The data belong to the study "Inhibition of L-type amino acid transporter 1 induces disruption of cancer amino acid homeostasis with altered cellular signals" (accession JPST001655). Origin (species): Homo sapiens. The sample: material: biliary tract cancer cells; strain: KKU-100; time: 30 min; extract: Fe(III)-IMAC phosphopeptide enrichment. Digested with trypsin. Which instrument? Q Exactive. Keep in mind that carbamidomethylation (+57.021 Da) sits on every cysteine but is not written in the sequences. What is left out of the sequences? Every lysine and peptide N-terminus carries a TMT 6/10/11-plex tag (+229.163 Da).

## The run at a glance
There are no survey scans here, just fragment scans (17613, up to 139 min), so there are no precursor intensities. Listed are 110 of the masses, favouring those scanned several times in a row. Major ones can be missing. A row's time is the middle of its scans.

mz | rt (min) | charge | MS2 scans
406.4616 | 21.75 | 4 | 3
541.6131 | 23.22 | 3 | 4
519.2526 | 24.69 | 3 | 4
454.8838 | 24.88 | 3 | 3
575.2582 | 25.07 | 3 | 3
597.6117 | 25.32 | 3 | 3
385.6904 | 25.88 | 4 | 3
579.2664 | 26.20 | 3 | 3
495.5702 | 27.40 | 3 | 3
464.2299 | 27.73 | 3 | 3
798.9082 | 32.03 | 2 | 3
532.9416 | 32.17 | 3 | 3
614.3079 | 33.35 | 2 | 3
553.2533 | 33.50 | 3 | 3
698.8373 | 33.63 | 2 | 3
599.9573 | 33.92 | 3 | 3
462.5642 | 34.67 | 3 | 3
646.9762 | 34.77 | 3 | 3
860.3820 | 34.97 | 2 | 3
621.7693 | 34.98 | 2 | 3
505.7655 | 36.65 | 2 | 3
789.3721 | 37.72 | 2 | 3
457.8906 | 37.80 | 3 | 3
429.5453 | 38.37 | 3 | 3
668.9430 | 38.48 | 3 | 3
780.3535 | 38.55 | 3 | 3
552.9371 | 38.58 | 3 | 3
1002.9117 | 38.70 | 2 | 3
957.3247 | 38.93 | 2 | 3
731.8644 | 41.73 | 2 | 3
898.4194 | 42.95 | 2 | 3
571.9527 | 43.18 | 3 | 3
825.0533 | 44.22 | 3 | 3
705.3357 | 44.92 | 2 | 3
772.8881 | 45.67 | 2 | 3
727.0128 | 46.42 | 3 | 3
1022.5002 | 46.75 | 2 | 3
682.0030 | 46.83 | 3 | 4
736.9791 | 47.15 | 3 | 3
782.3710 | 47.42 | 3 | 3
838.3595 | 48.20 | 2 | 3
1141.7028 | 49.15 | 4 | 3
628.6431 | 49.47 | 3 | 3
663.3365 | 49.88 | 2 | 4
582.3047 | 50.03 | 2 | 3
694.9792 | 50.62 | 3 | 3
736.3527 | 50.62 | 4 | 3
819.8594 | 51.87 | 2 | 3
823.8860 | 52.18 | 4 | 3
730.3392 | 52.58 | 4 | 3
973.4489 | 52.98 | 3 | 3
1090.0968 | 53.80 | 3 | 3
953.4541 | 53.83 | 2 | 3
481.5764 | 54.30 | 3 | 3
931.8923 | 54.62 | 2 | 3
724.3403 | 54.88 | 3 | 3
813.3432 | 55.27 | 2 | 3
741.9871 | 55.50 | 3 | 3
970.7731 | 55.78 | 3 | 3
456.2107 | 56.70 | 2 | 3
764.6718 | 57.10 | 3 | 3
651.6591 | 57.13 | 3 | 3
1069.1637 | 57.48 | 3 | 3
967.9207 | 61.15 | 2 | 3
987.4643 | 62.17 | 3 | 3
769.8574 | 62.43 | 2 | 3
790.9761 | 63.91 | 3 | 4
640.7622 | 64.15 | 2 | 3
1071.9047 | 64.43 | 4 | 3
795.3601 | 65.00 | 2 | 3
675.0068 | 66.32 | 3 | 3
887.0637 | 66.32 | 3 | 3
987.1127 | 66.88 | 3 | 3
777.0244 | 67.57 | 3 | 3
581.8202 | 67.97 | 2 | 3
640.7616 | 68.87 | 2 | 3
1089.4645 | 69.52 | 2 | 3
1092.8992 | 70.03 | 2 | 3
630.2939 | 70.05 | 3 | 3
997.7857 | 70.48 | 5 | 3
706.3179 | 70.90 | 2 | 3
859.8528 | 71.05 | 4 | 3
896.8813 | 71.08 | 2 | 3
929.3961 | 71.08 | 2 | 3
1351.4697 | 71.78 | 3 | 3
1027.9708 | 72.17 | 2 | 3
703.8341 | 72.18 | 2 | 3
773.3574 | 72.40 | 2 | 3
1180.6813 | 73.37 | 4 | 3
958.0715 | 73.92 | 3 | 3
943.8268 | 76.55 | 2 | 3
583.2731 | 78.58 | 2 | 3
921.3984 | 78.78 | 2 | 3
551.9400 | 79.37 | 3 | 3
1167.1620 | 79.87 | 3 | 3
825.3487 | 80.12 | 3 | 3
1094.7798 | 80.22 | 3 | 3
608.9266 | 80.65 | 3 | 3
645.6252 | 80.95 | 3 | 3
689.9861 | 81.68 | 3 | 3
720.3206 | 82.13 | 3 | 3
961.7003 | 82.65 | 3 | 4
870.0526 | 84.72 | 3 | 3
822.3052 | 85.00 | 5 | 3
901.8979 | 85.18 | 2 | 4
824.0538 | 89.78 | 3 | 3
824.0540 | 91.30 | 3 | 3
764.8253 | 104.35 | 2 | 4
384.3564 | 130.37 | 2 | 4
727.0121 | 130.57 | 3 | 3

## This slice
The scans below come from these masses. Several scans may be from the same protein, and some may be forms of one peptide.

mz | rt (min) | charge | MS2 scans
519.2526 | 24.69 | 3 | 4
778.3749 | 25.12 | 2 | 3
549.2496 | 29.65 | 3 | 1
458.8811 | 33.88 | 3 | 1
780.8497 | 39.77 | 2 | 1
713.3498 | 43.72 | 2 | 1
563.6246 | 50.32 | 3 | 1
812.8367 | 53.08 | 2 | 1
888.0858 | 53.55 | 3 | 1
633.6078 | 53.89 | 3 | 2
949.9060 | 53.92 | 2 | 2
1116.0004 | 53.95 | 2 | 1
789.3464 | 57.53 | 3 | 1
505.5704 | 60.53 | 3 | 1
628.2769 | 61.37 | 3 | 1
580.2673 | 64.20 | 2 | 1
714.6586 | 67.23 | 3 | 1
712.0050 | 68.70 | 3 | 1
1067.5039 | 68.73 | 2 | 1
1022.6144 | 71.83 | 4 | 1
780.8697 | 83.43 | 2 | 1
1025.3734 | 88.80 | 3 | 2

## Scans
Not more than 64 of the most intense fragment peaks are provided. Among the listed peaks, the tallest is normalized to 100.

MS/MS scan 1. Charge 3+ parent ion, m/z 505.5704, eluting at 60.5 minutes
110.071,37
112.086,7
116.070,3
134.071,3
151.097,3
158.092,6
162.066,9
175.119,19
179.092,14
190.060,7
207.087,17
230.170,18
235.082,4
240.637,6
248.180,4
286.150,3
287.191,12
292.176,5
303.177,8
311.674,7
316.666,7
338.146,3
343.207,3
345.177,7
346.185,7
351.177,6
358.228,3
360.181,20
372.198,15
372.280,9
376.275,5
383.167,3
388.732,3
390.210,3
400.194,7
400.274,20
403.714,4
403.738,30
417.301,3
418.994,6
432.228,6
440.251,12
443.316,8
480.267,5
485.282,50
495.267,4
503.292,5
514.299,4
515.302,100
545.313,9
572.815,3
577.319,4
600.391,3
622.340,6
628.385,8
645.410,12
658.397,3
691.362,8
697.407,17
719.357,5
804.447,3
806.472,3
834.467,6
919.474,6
What each peak is: {"175.119": "y1", "303.177": "y2", "287.191": "b1", "400.274": "b2", "515.302": "b3", "628.385": "b4", "158.092": "y1-NH3", "286.150": "y2-NH3", "372.198": "y3-H3PO4", "485.282": "y4-H3PO4", "622.340": "y5-H3PO4", "311.674": "y5-H3PO4^2", "697.407": "b5-H3PO4", "834.467": "b6-H3PO4", "372.280": "a2", "600.391": "a4", "110.071": "immonium H", "112.086": "immonium R-NH3", "230.170": "cleaved tag"}
Peptide candidates: {"GLDIS[Phospho]HIS[Phospho]QR": 0.99}

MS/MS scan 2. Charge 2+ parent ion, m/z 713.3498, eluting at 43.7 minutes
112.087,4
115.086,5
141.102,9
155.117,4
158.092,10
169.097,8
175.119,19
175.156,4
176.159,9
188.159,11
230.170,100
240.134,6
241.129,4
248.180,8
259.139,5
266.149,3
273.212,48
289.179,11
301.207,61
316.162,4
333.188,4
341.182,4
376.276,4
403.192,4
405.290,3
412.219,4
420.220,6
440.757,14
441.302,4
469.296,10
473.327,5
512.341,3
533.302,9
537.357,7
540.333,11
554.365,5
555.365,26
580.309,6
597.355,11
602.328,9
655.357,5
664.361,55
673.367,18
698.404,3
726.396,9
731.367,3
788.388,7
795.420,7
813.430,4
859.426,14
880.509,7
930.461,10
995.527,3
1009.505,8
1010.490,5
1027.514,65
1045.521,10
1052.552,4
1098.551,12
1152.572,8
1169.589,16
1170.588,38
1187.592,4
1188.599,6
What each peak is: {"175.119": "y1", "333.188": "y3", "420.220": "y4", "533.302": "y5", "301.207": "b1", "469.296": "b3", "540.333": "b4", "597.355": "b5", "726.396": "b6", "158.092": "y1-NH3", "259.139": "y2-NH3", "316.162": "y3-NH3", "403.192": "y4-NH3", "602.328": "y6-H3PO4", "731.367": "y7-H3PO4", "788.388": "y8-H3PO4", "859.426": "y9-H3PO4", "930.461": "y10-H3PO4", "1027.514": "y11-H3PO4", "795.420": "b7-H3PO4", "995.527": "b9-H3PO4", "1052.552": "b10-H3PO4", "273.212": "a1", "441.302": "a3", "512.341": "a4", "698.404": "a6", "664.361": "prec-H3PO4^2", "141.102": "internal PA-CO", "169.097": "internal PA", "240.134": "internal PAA", "112.087": "immonium R-NH3", "230.170": "cleaved tag"}
Peptide candidates: {"APAAGES[Phospho]LSGTR": 0.99}

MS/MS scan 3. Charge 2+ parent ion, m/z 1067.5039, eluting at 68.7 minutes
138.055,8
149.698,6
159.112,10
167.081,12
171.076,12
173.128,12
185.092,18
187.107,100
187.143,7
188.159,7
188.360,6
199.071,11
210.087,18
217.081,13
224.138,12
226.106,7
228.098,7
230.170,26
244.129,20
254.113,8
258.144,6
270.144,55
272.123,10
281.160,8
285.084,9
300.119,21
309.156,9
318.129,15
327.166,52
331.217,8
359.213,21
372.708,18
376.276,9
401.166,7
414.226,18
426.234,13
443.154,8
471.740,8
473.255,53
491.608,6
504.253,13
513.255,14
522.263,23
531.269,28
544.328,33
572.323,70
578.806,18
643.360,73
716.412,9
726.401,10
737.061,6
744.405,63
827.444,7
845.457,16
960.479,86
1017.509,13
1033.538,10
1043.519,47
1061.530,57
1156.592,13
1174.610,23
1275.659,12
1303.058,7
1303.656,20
What each peak is: {"285.084": "y2", "443.154": "y4", "359.213": "b1", "473.255": "b2", "572.323": "b3", "643.360": "b4", "744.405": "b5", "845.457": "b6", "960.479": "b7", "1061.530": "b8", "1174.610": "b9", "1303.656": "b10", "187.107": "y2-H3PO4", "726.401": "b5-H2O", "827.444": "b6-H2O", "1043.519": "b8-H2O", "331.217": "a1", "544.328": "a3", "716.412": "a5", "1033.538": "a8", "1275.659": "a10", "199.071": "internal TD-H2O", "217.081": "internal TD", "258.144": "internal TVG", "300.119": "internal TTD-H2O", "318.129": "internal TTD", "230.170": "cleaved tag"}
Peptide candidates: {"ENVATTDTLESTTVGTS[Phospho]V": 0.85, "other": 0.15}

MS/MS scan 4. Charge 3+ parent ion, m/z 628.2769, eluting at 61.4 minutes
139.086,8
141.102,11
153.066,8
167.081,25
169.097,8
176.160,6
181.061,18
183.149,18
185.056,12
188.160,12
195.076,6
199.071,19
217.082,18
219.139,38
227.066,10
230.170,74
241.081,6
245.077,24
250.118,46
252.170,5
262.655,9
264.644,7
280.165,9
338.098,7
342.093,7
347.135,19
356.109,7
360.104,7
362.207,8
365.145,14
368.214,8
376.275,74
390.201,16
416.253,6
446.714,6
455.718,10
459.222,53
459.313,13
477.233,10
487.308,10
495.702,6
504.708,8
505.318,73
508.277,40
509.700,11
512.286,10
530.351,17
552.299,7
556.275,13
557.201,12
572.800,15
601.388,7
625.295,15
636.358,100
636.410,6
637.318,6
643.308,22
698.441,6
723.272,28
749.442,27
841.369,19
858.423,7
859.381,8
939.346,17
What each peak is: {"376.275": "y1", "505.318": "y2", "636.358": "y3", "749.442": "y4", "390.201": "b1", "557.201": "b2", "487.308": "y2-H2O", "459.222": "b2-H3PO4", "556.275": "b3-H3PO4", "643.308": "b4-H3PO4", "723.272": "b4-H2O", "939.346": "b6-H3PO4", "362.207": "a1", "230.170": "cleaved tag"}
Peptide candidates: {"CS[Phospho]PSES[Phospho]PLMEK": 0.95}

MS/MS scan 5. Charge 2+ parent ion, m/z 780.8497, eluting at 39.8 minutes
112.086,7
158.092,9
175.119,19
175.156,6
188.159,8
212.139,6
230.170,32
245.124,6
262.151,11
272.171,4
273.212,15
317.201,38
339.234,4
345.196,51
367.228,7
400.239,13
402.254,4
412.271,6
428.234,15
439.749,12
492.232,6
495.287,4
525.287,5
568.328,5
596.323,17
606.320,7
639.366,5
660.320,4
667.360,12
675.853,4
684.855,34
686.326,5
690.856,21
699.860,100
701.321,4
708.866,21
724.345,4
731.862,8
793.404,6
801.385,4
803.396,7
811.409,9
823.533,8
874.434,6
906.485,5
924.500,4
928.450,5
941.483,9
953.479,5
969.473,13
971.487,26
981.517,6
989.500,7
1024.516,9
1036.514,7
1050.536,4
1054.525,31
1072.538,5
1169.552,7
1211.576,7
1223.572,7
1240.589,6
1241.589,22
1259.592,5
What each peak is: {"175.119": "y1", "262.151": "y2", "606.320": "y6", "345.196": "b1", "492.232": "b2", "660.320": "b4", "158.092": "y1-NH3", "245.124": "y2-NH3", "803.396": "y9-H3PO4", "874.434": "y10-H3PO4", "971.487": "y11-H3PO4", "428.234": "b2-CH4SO", "525.287": "b3-CH4SO", "596.323": "b4-CH4SO", "667.360": "b5-CH4SO", "317.201": "a1", "731.862": "prec-H3PO4^2", "112.086": "immonium R-NH3", "230.170": "cleaved tag"}
Peptide candidates: {"DM[Oxidation]PAAGS[Phospho]LGSSSR": 0.95}

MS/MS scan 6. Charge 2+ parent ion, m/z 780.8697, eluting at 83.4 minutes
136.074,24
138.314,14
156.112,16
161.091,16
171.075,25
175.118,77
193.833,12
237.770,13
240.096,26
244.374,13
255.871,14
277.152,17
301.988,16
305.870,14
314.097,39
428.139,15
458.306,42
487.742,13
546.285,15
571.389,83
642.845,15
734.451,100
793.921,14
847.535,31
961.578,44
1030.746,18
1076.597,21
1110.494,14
What each peak is: none made
Peptide candidates: no reliable match

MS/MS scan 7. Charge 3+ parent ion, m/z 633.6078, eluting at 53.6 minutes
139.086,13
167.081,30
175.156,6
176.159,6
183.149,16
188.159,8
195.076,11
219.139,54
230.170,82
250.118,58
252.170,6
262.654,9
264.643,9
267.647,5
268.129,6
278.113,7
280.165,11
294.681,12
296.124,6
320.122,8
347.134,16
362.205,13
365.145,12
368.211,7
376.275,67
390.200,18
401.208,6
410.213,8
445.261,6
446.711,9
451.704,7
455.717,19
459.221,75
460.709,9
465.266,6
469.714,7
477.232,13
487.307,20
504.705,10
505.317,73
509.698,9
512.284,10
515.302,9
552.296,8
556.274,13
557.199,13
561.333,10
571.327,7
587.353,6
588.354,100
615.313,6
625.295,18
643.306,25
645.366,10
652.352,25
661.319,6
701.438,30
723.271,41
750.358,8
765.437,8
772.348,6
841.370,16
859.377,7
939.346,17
Against scan 4, this peptide measures about 15.99 Da heavier. Recurring here: scan 4's b1, b2, y1 and y2. Shifted by that mass: scan 4's y3 to 652.352, y4 to 765.437.
What each peak is: {"376.275": "y1", "505.317": "y2", "652.352": "y3", "765.437": "y4", "390.200": "b1", "557.199": "b2", "487.307": "y2-H2O", "588.354": "y3-CH4SO", "701.438": "y4-CH4SO", "459.221": "b2-H3PO4", "556.274": "b3-H3PO4", "643.306": "b4-H3PO4", "723.271": "b4-H2O", "772.348": "b5-H3PO4", "939.346": "b6-H3PO4", "362.205": "a1", "230.170": "cleaved tag"}
Peptide candidates: {"CS[Phospho]PSES[Phospho]PLM[Oxidation]EK": 0.98}

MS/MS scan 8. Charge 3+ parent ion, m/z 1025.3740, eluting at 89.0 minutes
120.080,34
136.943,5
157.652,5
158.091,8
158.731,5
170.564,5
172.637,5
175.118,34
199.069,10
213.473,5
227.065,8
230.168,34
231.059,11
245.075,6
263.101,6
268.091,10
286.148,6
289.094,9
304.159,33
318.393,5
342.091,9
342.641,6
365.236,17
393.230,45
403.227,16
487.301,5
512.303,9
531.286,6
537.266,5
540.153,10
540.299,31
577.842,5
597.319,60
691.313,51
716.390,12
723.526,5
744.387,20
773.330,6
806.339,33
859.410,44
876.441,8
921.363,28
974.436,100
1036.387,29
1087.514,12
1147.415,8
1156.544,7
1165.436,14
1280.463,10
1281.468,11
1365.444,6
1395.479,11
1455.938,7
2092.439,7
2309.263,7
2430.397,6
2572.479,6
What each peak is: {"175.118": "y1", "304.159": "y2", "403.227": "y3", "531.286": "y4", "691.313": "y5", "806.339": "y6", "921.363": "y7", "1036.387": "y8", "1165.436": "y9", "1280.463": "y10", "1395.479": "y11", "393.230": "b1", "540.299": "b2", "597.319": "b3", "744.387": "b4", "859.410": "b5", "974.436": "b6", "1087.514": "b7", "158.091": "y1-NH3", "286.148": "y2-H2O", "1147.415": "y9-H2O", "1156.544": "b8-H3PO4", "365.236": "a1", "512.303": "a2", "716.390": "a4", "227.065": "internal ED-H2O", "231.059": "internal DD", "245.075": "internal ED", "263.101": "internal FD", "289.094": "internal CQ", "120.080": "immonium F", "230.168": "cleaved tag", "1281.468": "y10 iso1"}
Peptide candidates: {"YFGFDDLS[Phospho]ES[Phospho]EDDEDDDCQVER": 0.99}

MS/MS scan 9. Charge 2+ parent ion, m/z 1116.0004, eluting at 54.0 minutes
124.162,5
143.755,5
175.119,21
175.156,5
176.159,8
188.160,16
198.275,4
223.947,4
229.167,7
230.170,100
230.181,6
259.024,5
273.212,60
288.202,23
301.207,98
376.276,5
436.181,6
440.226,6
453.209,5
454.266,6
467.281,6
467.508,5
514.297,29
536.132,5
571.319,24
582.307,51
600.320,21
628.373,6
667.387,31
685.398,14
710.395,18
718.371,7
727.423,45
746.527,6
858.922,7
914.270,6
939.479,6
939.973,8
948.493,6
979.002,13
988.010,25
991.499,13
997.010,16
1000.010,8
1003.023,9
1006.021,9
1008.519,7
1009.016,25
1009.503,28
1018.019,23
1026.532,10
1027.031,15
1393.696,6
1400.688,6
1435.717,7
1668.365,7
What each peak is: {"175.119": "y1", "288.202": "y2", "514.297": "y4", "727.423": "y6", "1026.532": "y9", "301.207": "b1", "600.320": "b4", "710.395": "y6-NH3", "1008.519": "y9-H2O", "1009.503": "y9-NH3", "467.281": "b3-H2O", "582.307": "b4-H2O", "273.212": "a1", "440.226": "internal GRPE", "230.170": "cleaved tag"}
Peptide candidates: {"APSDS[Phospho]SLGT[Phospho]PSDGRPELR": 0.55, "APSDSS[Phospho]LGT[Phospho]PSDGRPELR": 0.20, "APSDS[Phospho]S[Phospho]LGTPSDGRPELR": 0.10, "APS[Phospho]DSSLGT[Phospho]PSDGRPELR": 0.05, "other": 0.10}
The doubt is over which residue is modified.

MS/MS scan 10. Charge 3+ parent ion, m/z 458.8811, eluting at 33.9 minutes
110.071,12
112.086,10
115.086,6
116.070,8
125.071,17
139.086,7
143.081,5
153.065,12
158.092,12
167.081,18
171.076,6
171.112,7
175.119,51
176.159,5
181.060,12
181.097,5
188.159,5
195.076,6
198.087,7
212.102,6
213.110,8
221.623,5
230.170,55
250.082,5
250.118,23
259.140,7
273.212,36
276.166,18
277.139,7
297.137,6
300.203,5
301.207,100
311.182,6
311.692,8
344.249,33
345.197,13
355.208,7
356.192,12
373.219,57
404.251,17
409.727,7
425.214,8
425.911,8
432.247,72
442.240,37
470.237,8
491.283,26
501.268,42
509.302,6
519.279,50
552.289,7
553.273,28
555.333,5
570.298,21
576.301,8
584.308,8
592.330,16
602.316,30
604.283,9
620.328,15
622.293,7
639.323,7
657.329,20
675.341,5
What each peak is: {"175.119": "y1", "276.166": "y2", "373.219": "y3", "301.207": "b1", "432.247": "b2", "519.279": "b3", "620.328": "b4", "158.092": "y1-NH3", "259.140": "y2-NH3", "355.208": "y3-H2O", "356.192": "y3-NH3", "442.240": "y4-H3PO4", "221.623": "y4-H3PO4^2", "570.298": "y5-H3PO4", "657.329": "y6-H3PO4", "501.268": "b3-H2O", "602.316": "b4-H2O", "273.212": "a1", "404.251": "a2", "491.283": "a3", "592.330": "a4", "112.086": "immonium R-NH3", "230.170": "cleaved tag"}
Peptide candidates: {"AMSTSQS[Phospho]PTR": 0.99}

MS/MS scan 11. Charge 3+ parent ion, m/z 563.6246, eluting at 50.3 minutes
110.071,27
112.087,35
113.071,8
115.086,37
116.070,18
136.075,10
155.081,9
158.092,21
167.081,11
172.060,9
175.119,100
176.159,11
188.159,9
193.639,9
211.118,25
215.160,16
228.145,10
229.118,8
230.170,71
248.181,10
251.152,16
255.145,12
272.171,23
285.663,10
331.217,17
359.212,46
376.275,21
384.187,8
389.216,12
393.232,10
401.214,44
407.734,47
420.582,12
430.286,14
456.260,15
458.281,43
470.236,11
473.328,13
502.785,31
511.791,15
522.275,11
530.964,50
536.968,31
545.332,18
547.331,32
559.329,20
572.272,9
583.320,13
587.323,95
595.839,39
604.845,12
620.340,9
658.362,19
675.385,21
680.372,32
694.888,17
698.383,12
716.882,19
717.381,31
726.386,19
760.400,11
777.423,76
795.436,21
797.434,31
What each peak is: {"175.119": "y1", "401.214": "y3", "359.212": "b1", "458.281": "b2", "587.323": "b3", "658.362": "b4", "407.734": "b5^2", "456.260": "b6^2", "158.092": "y1-NH3", "384.187": "y3-NH3", "470.236": "y4-H3PO4", "583.320": "y5-H3PO4", "680.372": "y6-H3PO4", "777.423": "y7-H3PO4", "389.216": "y7-H3PO4^2", "502.785": "y9-H3PO4^2", "797.434": "b5-NH3", "595.839": "b9-H3PO4^2", "331.217": "a1", "430.286": "a2", "559.329": "a3", "530.964": "prec-H3PO4^3", "228.145": "internal AR", "229.118": "internal VE", "112.087": "immonium R-NH3", "230.170": "cleaved tag"}
Peptide candidates: {"EVEARPPLS[Phospho]PER": 0.99}

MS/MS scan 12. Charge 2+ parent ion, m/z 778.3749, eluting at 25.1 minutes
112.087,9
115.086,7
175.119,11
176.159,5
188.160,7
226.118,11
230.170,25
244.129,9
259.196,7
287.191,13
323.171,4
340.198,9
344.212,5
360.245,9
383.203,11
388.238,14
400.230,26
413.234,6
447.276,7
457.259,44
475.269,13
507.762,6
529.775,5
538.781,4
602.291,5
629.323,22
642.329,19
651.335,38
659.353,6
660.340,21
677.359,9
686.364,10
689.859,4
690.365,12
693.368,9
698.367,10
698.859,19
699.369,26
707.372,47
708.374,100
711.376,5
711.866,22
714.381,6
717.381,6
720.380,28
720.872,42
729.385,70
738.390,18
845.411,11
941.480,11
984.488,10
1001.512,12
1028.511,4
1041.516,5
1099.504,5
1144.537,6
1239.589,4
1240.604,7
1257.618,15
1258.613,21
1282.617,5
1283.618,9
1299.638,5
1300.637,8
What each peak is: {"175.119": "y1", "400.230": "y3", "287.191": "b1", "388.238": "b2", "475.269": "b3", "659.353": "b5", "383.203": "y3-NH3", "457.259": "b3-H2O", "529.775": "b9-H3PO4^2", "642.329": "b11-H3PO4^2", "259.196": "a1", "360.245": "a2", "447.276": "a3", "729.385": "prec-H3PO4^2", "112.087": "immonium R-NH3", "230.170": "cleaved tag"}
Peptide candidates: {"GTSPSS[Phospho]SSRPQR": 0.30, "GTSPSSSS[Phospho]RPQR": 0.25, "GTSPSSS[Phospho]SRPQR": 0.25, "GTS[Phospho]PSSSSRPQR": 0.15}
The doubt is over which residue is modified.

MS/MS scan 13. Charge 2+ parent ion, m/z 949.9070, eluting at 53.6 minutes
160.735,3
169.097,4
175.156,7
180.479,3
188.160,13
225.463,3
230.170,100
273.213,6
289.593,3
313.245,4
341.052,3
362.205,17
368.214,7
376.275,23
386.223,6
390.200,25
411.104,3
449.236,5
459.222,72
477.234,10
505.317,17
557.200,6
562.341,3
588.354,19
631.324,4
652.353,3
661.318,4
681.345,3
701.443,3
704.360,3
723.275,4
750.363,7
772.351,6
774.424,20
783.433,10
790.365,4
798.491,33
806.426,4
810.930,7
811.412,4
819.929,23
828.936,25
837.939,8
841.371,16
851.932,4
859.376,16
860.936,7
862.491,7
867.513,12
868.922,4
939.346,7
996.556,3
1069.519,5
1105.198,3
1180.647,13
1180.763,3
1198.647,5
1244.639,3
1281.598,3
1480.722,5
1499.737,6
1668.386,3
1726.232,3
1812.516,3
Same neutral mass as scan 7, in a different charge state and at about the same time. Shared peaks include scan 7's b1, b2, y1, y2 and y3.
What each peak is: {"376.275": "y1", "505.317": "y2", "652.353": "y3", "862.491": "y5", "390.200": "b1", "557.200": "b2", "588.354": "y3-CH4SO", "701.443": "y4-CH4SO", "798.491": "y5-CH4SO", "1244.639": "y9-H3PO4", "459.222": "b2-H3PO4", "723.275": "b4-H2O", "772.351": "b5-H3PO4", "939.346": "b6-H3PO4", "362.205": "a1", "230.170": "cleaved tag"}
Peptide candidates: {"CS[Phospho]PSES[Phospho]PLM[Oxidation]EK": 0.98}

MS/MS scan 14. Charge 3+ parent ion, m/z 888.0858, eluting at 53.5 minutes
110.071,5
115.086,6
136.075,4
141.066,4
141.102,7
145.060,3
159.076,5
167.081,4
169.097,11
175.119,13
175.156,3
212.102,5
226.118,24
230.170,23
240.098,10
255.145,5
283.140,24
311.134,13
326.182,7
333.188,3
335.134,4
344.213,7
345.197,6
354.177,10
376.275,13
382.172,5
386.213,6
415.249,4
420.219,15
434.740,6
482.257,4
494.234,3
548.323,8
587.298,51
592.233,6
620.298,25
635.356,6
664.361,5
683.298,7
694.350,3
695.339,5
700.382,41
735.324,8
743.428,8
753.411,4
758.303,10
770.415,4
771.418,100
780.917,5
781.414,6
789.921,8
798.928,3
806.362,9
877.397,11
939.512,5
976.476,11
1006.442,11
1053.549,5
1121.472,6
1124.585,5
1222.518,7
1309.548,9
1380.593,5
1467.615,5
What each peak is: {"175.119": "y1", "333.188": "y3", "420.219": "y4", "620.298": "y6", "735.324": "y7", "806.362": "y8", "877.397": "y9", "1006.442": "y10", "1121.472": "y11", "1222.518": "y12", "1309.548": "y13", "1380.593": "y14", "1467.615": "y15", "344.213": "b1", "415.249": "b2", "587.298": "b4", "700.382": "b5", "771.418": "b6", "939.512": "b8", "1053.549": "b10", "1124.585": "b11", "753.411": "b6-H2O", "743.428": "a6", "141.066": "internal AS-H2O", "141.102": "internal AP-CO", "145.060": "internal SG", "159.076": "internal AS", "169.097": "internal AP", "226.118": "internal PAG", "283.140": "internal PAGG", "354.177": "internal PAGGA", "230.170": "cleaved tag"}
Peptide candidates: {"NAGDLAPAGGAASASTDEAADAESGTR": 0.99}

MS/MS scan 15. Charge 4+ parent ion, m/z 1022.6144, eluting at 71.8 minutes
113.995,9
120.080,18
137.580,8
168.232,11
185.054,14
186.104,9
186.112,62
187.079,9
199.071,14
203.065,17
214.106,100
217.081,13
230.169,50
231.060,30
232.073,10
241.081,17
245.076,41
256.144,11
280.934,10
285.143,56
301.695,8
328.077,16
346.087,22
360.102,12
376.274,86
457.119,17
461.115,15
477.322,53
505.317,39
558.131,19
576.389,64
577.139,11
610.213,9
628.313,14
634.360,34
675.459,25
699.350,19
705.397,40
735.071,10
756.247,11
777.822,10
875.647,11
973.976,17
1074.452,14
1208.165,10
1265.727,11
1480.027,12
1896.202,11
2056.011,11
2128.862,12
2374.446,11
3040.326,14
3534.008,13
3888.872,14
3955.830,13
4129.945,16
What each peak is: none made
Peptide candidates: unidentified

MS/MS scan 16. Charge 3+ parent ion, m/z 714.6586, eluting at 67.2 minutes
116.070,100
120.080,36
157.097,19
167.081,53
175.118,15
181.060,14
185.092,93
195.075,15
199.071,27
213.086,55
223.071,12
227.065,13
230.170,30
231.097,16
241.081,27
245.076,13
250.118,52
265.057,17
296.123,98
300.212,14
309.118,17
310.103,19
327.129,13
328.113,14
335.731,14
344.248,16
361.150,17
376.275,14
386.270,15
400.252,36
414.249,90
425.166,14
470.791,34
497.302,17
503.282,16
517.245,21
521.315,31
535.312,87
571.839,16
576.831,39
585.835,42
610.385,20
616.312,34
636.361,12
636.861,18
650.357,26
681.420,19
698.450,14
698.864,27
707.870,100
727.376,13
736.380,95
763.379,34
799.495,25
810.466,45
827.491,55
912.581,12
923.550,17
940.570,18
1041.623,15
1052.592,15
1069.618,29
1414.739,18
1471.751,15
What each peak is: {"116.070": "y1", "386.270": "b1", "698.450": "b4", "827.491": "b5", "414.249": "b5^2", "940.570": "b6", "470.791": "b6^2", "1069.618": "b7", "535.312": "b7^2", "585.835": "b8^2", "650.357": "b9^2", "1414.739": "b10", "707.870": "b10^2", "1471.751": "b11", "736.380": "b11^2", "185.092": "y2-H3PO4", "265.057": "y2-H2O", "497.302": "b2-NH3", "610.385": "b3-NH3", "681.420": "b4-NH3", "810.466": "b5-NH3", "923.550": "b6-NH3", "1052.592": "b7-NH3", "576.831": "b8-H2O^2", "698.864": "b10-H2O^2", "727.376": "b11-H2O^2", "799.495": "a5", "912.581": "a6", "1041.623": "a7", "213.086": "internal ET-H2O", "227.065": "internal ED-H2O", "231.097": "internal ET", "245.076": "internal ED", "230.170": "cleaved tag"}
Peptide candidates: {"RQLAELETEDGMQES[Phospho]P": 0.99}

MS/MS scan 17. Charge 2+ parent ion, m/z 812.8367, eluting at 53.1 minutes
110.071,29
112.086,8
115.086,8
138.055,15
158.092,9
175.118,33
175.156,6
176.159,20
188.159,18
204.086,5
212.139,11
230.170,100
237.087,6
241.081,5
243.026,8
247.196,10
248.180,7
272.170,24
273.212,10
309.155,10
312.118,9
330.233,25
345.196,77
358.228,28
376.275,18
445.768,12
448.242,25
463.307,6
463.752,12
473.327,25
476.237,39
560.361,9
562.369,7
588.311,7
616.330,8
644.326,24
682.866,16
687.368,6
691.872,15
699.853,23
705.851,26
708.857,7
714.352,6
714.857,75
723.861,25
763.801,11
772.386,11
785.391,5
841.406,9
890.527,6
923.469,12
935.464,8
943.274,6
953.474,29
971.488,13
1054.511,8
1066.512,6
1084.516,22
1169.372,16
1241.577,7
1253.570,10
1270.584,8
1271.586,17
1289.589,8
What each peak is: {"175.118": "y1", "345.196": "b1", "476.237": "b2", "644.326": "b4", "772.386": "b6", "158.092": "y1-NH3", "588.311": "y6-H3PO4", "841.406": "b7-H3PO4", "448.242": "a2", "616.330": "a4", "112.086": "immonium R-NH3", "230.170": "cleaved tag"}
Peptide candidates: {"DMPAAGS[Phospho]LGSSS[Phospho]R": 0.35, "DMPAAGS[Phospho]LGS[Phospho]SSR": 0.35, "DMPAAGS[Phospho]LGSS[Phospho]SR": 0.25}
The doubt is over which residue is modified.

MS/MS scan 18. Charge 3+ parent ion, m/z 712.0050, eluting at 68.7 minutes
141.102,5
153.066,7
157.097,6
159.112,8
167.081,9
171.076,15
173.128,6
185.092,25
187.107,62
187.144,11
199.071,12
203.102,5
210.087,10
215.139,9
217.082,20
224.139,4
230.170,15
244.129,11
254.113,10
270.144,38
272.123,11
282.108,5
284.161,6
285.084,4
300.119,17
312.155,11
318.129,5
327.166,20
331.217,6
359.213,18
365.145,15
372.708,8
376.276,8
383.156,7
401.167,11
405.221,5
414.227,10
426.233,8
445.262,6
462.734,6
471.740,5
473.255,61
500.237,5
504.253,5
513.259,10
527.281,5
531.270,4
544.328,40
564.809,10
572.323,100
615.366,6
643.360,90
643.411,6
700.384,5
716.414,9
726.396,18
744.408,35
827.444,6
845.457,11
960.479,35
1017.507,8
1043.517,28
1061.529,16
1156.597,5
Same neutral mass as scan 3, in a different charge state and at about the same time. Shared peaks include that scan's b2, b3, b4, b5, b6, b7, b8 and y2.
What each peak is: {"285.084": "y2", "359.213": "b1", "473.255": "b2", "572.323": "b3", "643.360": "b4", "744.408": "b5", "845.457": "b6", "960.479": "b7", "1061.529": "b8", "187.107": "y2-H3PO4", "726.396": "b5-H2O", "827.444": "b6-H2O", "1043.517": "b8-H2O", "1156.597": "b9-H2O", "331.217": "a1", "445.262": "a2", "544.328": "a3", "615.366": "a4", "716.414": "a5", "157.097": "internal VG", "185.092": "internal TT-H2O", "187.144": "internal TL-CO", "199.071": "internal TD-H2O", "203.102": "internal TT", "215.139": "internal TL", "217.082": "internal TD", "300.119": "internal TTD-H2O", "318.129": "internal TTD", "230.170": "cleaved tag"}
Peptide candidates: {"ENVATTDTLESTTVGTS[Phospho]V": 0.80, "ENVATTDTLES[Phospho]TTVGTSV": 0.05, "other": 0.15}
The doubt is over which residue is modified.

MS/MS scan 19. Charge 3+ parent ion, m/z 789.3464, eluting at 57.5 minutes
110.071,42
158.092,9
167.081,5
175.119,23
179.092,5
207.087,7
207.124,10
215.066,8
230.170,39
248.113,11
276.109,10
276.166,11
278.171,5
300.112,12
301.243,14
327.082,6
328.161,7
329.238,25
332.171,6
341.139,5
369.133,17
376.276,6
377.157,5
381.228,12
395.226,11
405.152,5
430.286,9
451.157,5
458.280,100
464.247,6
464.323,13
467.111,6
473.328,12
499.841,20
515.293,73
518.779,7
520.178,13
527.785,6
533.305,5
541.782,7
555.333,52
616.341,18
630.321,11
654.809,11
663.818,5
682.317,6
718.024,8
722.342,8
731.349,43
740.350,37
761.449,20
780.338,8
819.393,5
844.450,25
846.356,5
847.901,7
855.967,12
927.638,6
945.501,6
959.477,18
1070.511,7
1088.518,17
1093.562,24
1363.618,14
What each peak is: {"175.119": "y1", "276.166": "y2", "329.238": "b1", "458.280": "b2", "555.333": "b3", "395.226": "b5^2", "158.092": "y1-NH3", "515.293": "y5-H3PO4", "630.321": "y6-H3PO4", "844.450": "y8-H3PO4", "959.477": "y9-H3PO4", "1088.518": "y10-H3PO4", "945.501": "b7-H3PO4", "541.782": "b8-H3PO4^2", "663.818": "b10-H3PO4^2", "301.243": "a1", "430.286": "a2", "332.171": "internal PPH", "110.071": "immonium H", "230.170": "cleaved tag"}
Peptide candidates: {"VEPPHS[Phospho]SHEDLTDGLS[Phospho]TR": 0.60, "VEPPHSS[Phospho]HEDLTDGLS[Phospho]TR": 0.20, "VEPPHS[Phospho]SHEDLT[Phospho]DGLSTR": 0.05}
The doubt is over which residue is modified.

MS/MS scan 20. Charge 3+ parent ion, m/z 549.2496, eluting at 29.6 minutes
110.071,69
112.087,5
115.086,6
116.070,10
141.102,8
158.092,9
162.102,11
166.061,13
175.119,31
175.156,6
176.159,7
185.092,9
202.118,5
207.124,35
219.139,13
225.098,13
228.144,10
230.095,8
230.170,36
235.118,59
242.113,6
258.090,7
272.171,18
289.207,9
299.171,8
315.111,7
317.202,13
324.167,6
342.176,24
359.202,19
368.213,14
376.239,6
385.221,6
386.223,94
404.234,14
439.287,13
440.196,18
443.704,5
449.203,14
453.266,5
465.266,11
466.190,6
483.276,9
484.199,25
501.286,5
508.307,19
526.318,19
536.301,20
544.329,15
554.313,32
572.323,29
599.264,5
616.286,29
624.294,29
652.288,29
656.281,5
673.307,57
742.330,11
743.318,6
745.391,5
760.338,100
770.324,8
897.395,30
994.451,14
What each peak is: {"175.119": "y1", "359.202": "y3", "616.286": "y5", "673.307": "y6", "760.338": "y7", "897.395": "y8", "449.203": "y8^2", "994.451": "y9", "317.202": "b1", "484.199": "b2", "652.288": "b4", "443.704": "b6^2", "158.092": "y1-NH3", "342.176": "y3-NH3", "599.264": "y5-NH3", "656.281": "y6-NH3", "742.330": "y7-H2O", "743.318": "y7-NH3", "440.196": "y8-H2O^2", "386.223": "b2-H3PO4", "466.190": "b2-H2O", "483.276": "b3-H3PO4", "554.313": "b4-H3PO4", "289.207": "a1", "624.294": "a4", "185.092": "internal PS", "207.124": "internal PH-CO", "225.098": "internal HS", "230.095": "internal PC-CO", "235.118": "internal PH", "242.113": "internal SGP", "258.090": "internal PC", "315.111": "internal GPC", "110.071": "immonium H", "112.087": "immonium R-NH3", "230.170": "cleaved tag"}
Peptide candidates: {"SS[Phospho]PAPHSGPCPSR": 0.98}

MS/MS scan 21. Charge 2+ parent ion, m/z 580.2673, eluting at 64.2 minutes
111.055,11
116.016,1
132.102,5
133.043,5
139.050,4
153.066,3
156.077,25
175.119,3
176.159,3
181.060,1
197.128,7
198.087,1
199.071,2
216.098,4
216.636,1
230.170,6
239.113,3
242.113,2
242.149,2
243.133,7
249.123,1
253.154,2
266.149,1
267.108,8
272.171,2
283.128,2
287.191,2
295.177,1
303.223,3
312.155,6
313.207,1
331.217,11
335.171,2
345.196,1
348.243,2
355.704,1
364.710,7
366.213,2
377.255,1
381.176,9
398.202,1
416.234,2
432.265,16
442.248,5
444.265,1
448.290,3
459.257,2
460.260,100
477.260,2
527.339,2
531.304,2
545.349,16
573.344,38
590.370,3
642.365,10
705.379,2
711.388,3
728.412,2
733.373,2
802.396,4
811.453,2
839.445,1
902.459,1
What each peak is: {"132.102": "y1", "331.217": "b1", "460.260": "b2", "573.344": "b3", "733.373": "b4", "242.149": "y2-H2O", "243.133": "y2-NH3", "442.248": "b2-H2O", "802.396": "b5-H3PO4", "303.223": "a1", "432.265": "a2", "545.349": "a3", "705.379": "a4", "133.043": "immonium C(cam)", "230.170": "cleaved tag"}
Peptide candidates: {"TEICS[Phospho]QL": 0.99}

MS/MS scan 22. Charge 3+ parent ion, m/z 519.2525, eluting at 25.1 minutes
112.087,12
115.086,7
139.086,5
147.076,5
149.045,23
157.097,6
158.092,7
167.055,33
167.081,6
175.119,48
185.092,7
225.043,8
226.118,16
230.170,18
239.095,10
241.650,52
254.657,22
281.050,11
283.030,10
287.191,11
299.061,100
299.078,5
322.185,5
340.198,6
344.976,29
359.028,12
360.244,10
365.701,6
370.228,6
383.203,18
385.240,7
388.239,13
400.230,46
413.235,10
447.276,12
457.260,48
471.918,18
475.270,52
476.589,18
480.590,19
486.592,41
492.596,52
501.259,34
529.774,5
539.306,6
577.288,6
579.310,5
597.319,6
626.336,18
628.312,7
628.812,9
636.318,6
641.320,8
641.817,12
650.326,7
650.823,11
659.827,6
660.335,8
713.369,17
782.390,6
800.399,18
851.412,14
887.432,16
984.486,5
What each peak is: {"175.119": "y1", "400.230": "y3", "322.185": "y5^2", "365.701": "y6^2", "501.259": "y9^2", "287.191": "b1", "388.239": "b2", "158.092": "y1-NH3", "383.203": "y3-NH3", "539.306": "y4-NH3", "626.336": "y5-NH3", "713.369": "y6-NH3", "800.399": "y7-NH3", "887.432": "y8-NH3", "984.486": "y9-NH3", "370.228": "b2-H2O", "457.260": "b3-H3PO4", "529.774": "b9-H3PO4^2", "360.244": "a2", "486.592": "prec-H3PO4^3", "112.087": "immonium R-NH3", "230.170": "cleaved tag"}
Peptide candidates: {"GTS[Phospho]PSSSSRPQR": 0.98}

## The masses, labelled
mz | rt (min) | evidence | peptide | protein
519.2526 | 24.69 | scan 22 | GTS[Phospho]PSSSSRPQR | NUP93
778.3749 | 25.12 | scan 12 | GTSPSS[Phospho]SSRPQR (site uncertain) | NUP93
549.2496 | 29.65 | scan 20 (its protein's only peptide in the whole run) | SS[Phospho]PAPHSGPCPSR | PRR5 (rests on one peptide)
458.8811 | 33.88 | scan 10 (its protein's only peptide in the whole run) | AMSTSQS[Phospho]PTR | ZKSCAN8 (rests on one peptide)
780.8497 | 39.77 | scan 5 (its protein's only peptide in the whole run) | DM[Oxidation]PAAGS[Phospho]LGSSSR | FAT1 (rests on one peptide)
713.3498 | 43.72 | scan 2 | APAAGES[Phospho]LSGTR | TBC1D10A
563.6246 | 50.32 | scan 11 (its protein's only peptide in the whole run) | EVEARPPLS[Phospho]PER | SETD1B (rests on one peptide)
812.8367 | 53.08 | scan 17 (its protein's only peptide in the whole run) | DMPAAGS[Phospho]LGSSS[Phospho]R (site uncertain) | FAT1 (rests on one peptide)
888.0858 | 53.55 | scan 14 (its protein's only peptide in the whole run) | NAGDLAPAGGAASASTDEAADAESGTR | CDKN2AIP (rests on one peptide)
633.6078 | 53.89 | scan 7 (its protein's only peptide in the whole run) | CS[Phospho]PSES[Phospho]PLM[Oxidation]EK | SLC20A1 (rests on one peptide)
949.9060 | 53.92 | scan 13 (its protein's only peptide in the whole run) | CS[Phospho]PSES[Phospho]PLM[Oxidation]EK | SLC20A1 (rests on one peptide)
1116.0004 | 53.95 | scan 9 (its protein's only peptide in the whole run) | APSDS[Phospho]SLGT[Phospho]PSDGRPELR (site uncertain) | TRIP10 (rests on one peptide)
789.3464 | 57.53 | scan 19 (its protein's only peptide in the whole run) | VEPPHS[Phospho]SHEDLTDGLS[Phospho]TR (site uncertain) | TMEM94 (rests on one peptide)
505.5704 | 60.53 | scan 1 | GLDIS[Phospho]HIS[Phospho]QR | NUP93
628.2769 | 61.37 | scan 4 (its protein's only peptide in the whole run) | CS[Phospho]PSES[Phospho]PLMEK | SLC20A1 (rests on one peptide)
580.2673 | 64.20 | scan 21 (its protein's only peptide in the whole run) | TEICS[Phospho]QL | STEAP1 (rests on one peptide)
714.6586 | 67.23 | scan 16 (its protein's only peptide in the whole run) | RQLAELETEDGMQES[Phospho]P | MTMR9 (rests on one peptide)
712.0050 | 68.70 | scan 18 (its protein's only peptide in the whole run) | ENVATTDTLESTTVGTS[Phospho]V (site uncertain) | KARS1 (rests on one peptide)
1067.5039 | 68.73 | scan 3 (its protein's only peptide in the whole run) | ENVATTDTLESTTVGTS[Phospho]V | KARS1 (rests on one peptide)
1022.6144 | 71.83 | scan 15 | unlabelled | -
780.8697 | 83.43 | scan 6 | unlabelled | -
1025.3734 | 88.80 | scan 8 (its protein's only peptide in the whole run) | YFGFDDLS[Phospho]ES[Phospho]EDDEDDDCQVER | WAPL (rests on one peptide)

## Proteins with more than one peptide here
- Scans 1, 12 and 22: 2 peptides of Nuclear pore complex protein Nup93 (NUP93, Q8N1F7). These scans cover residues 68-77 and 765-776 of its 819 residues.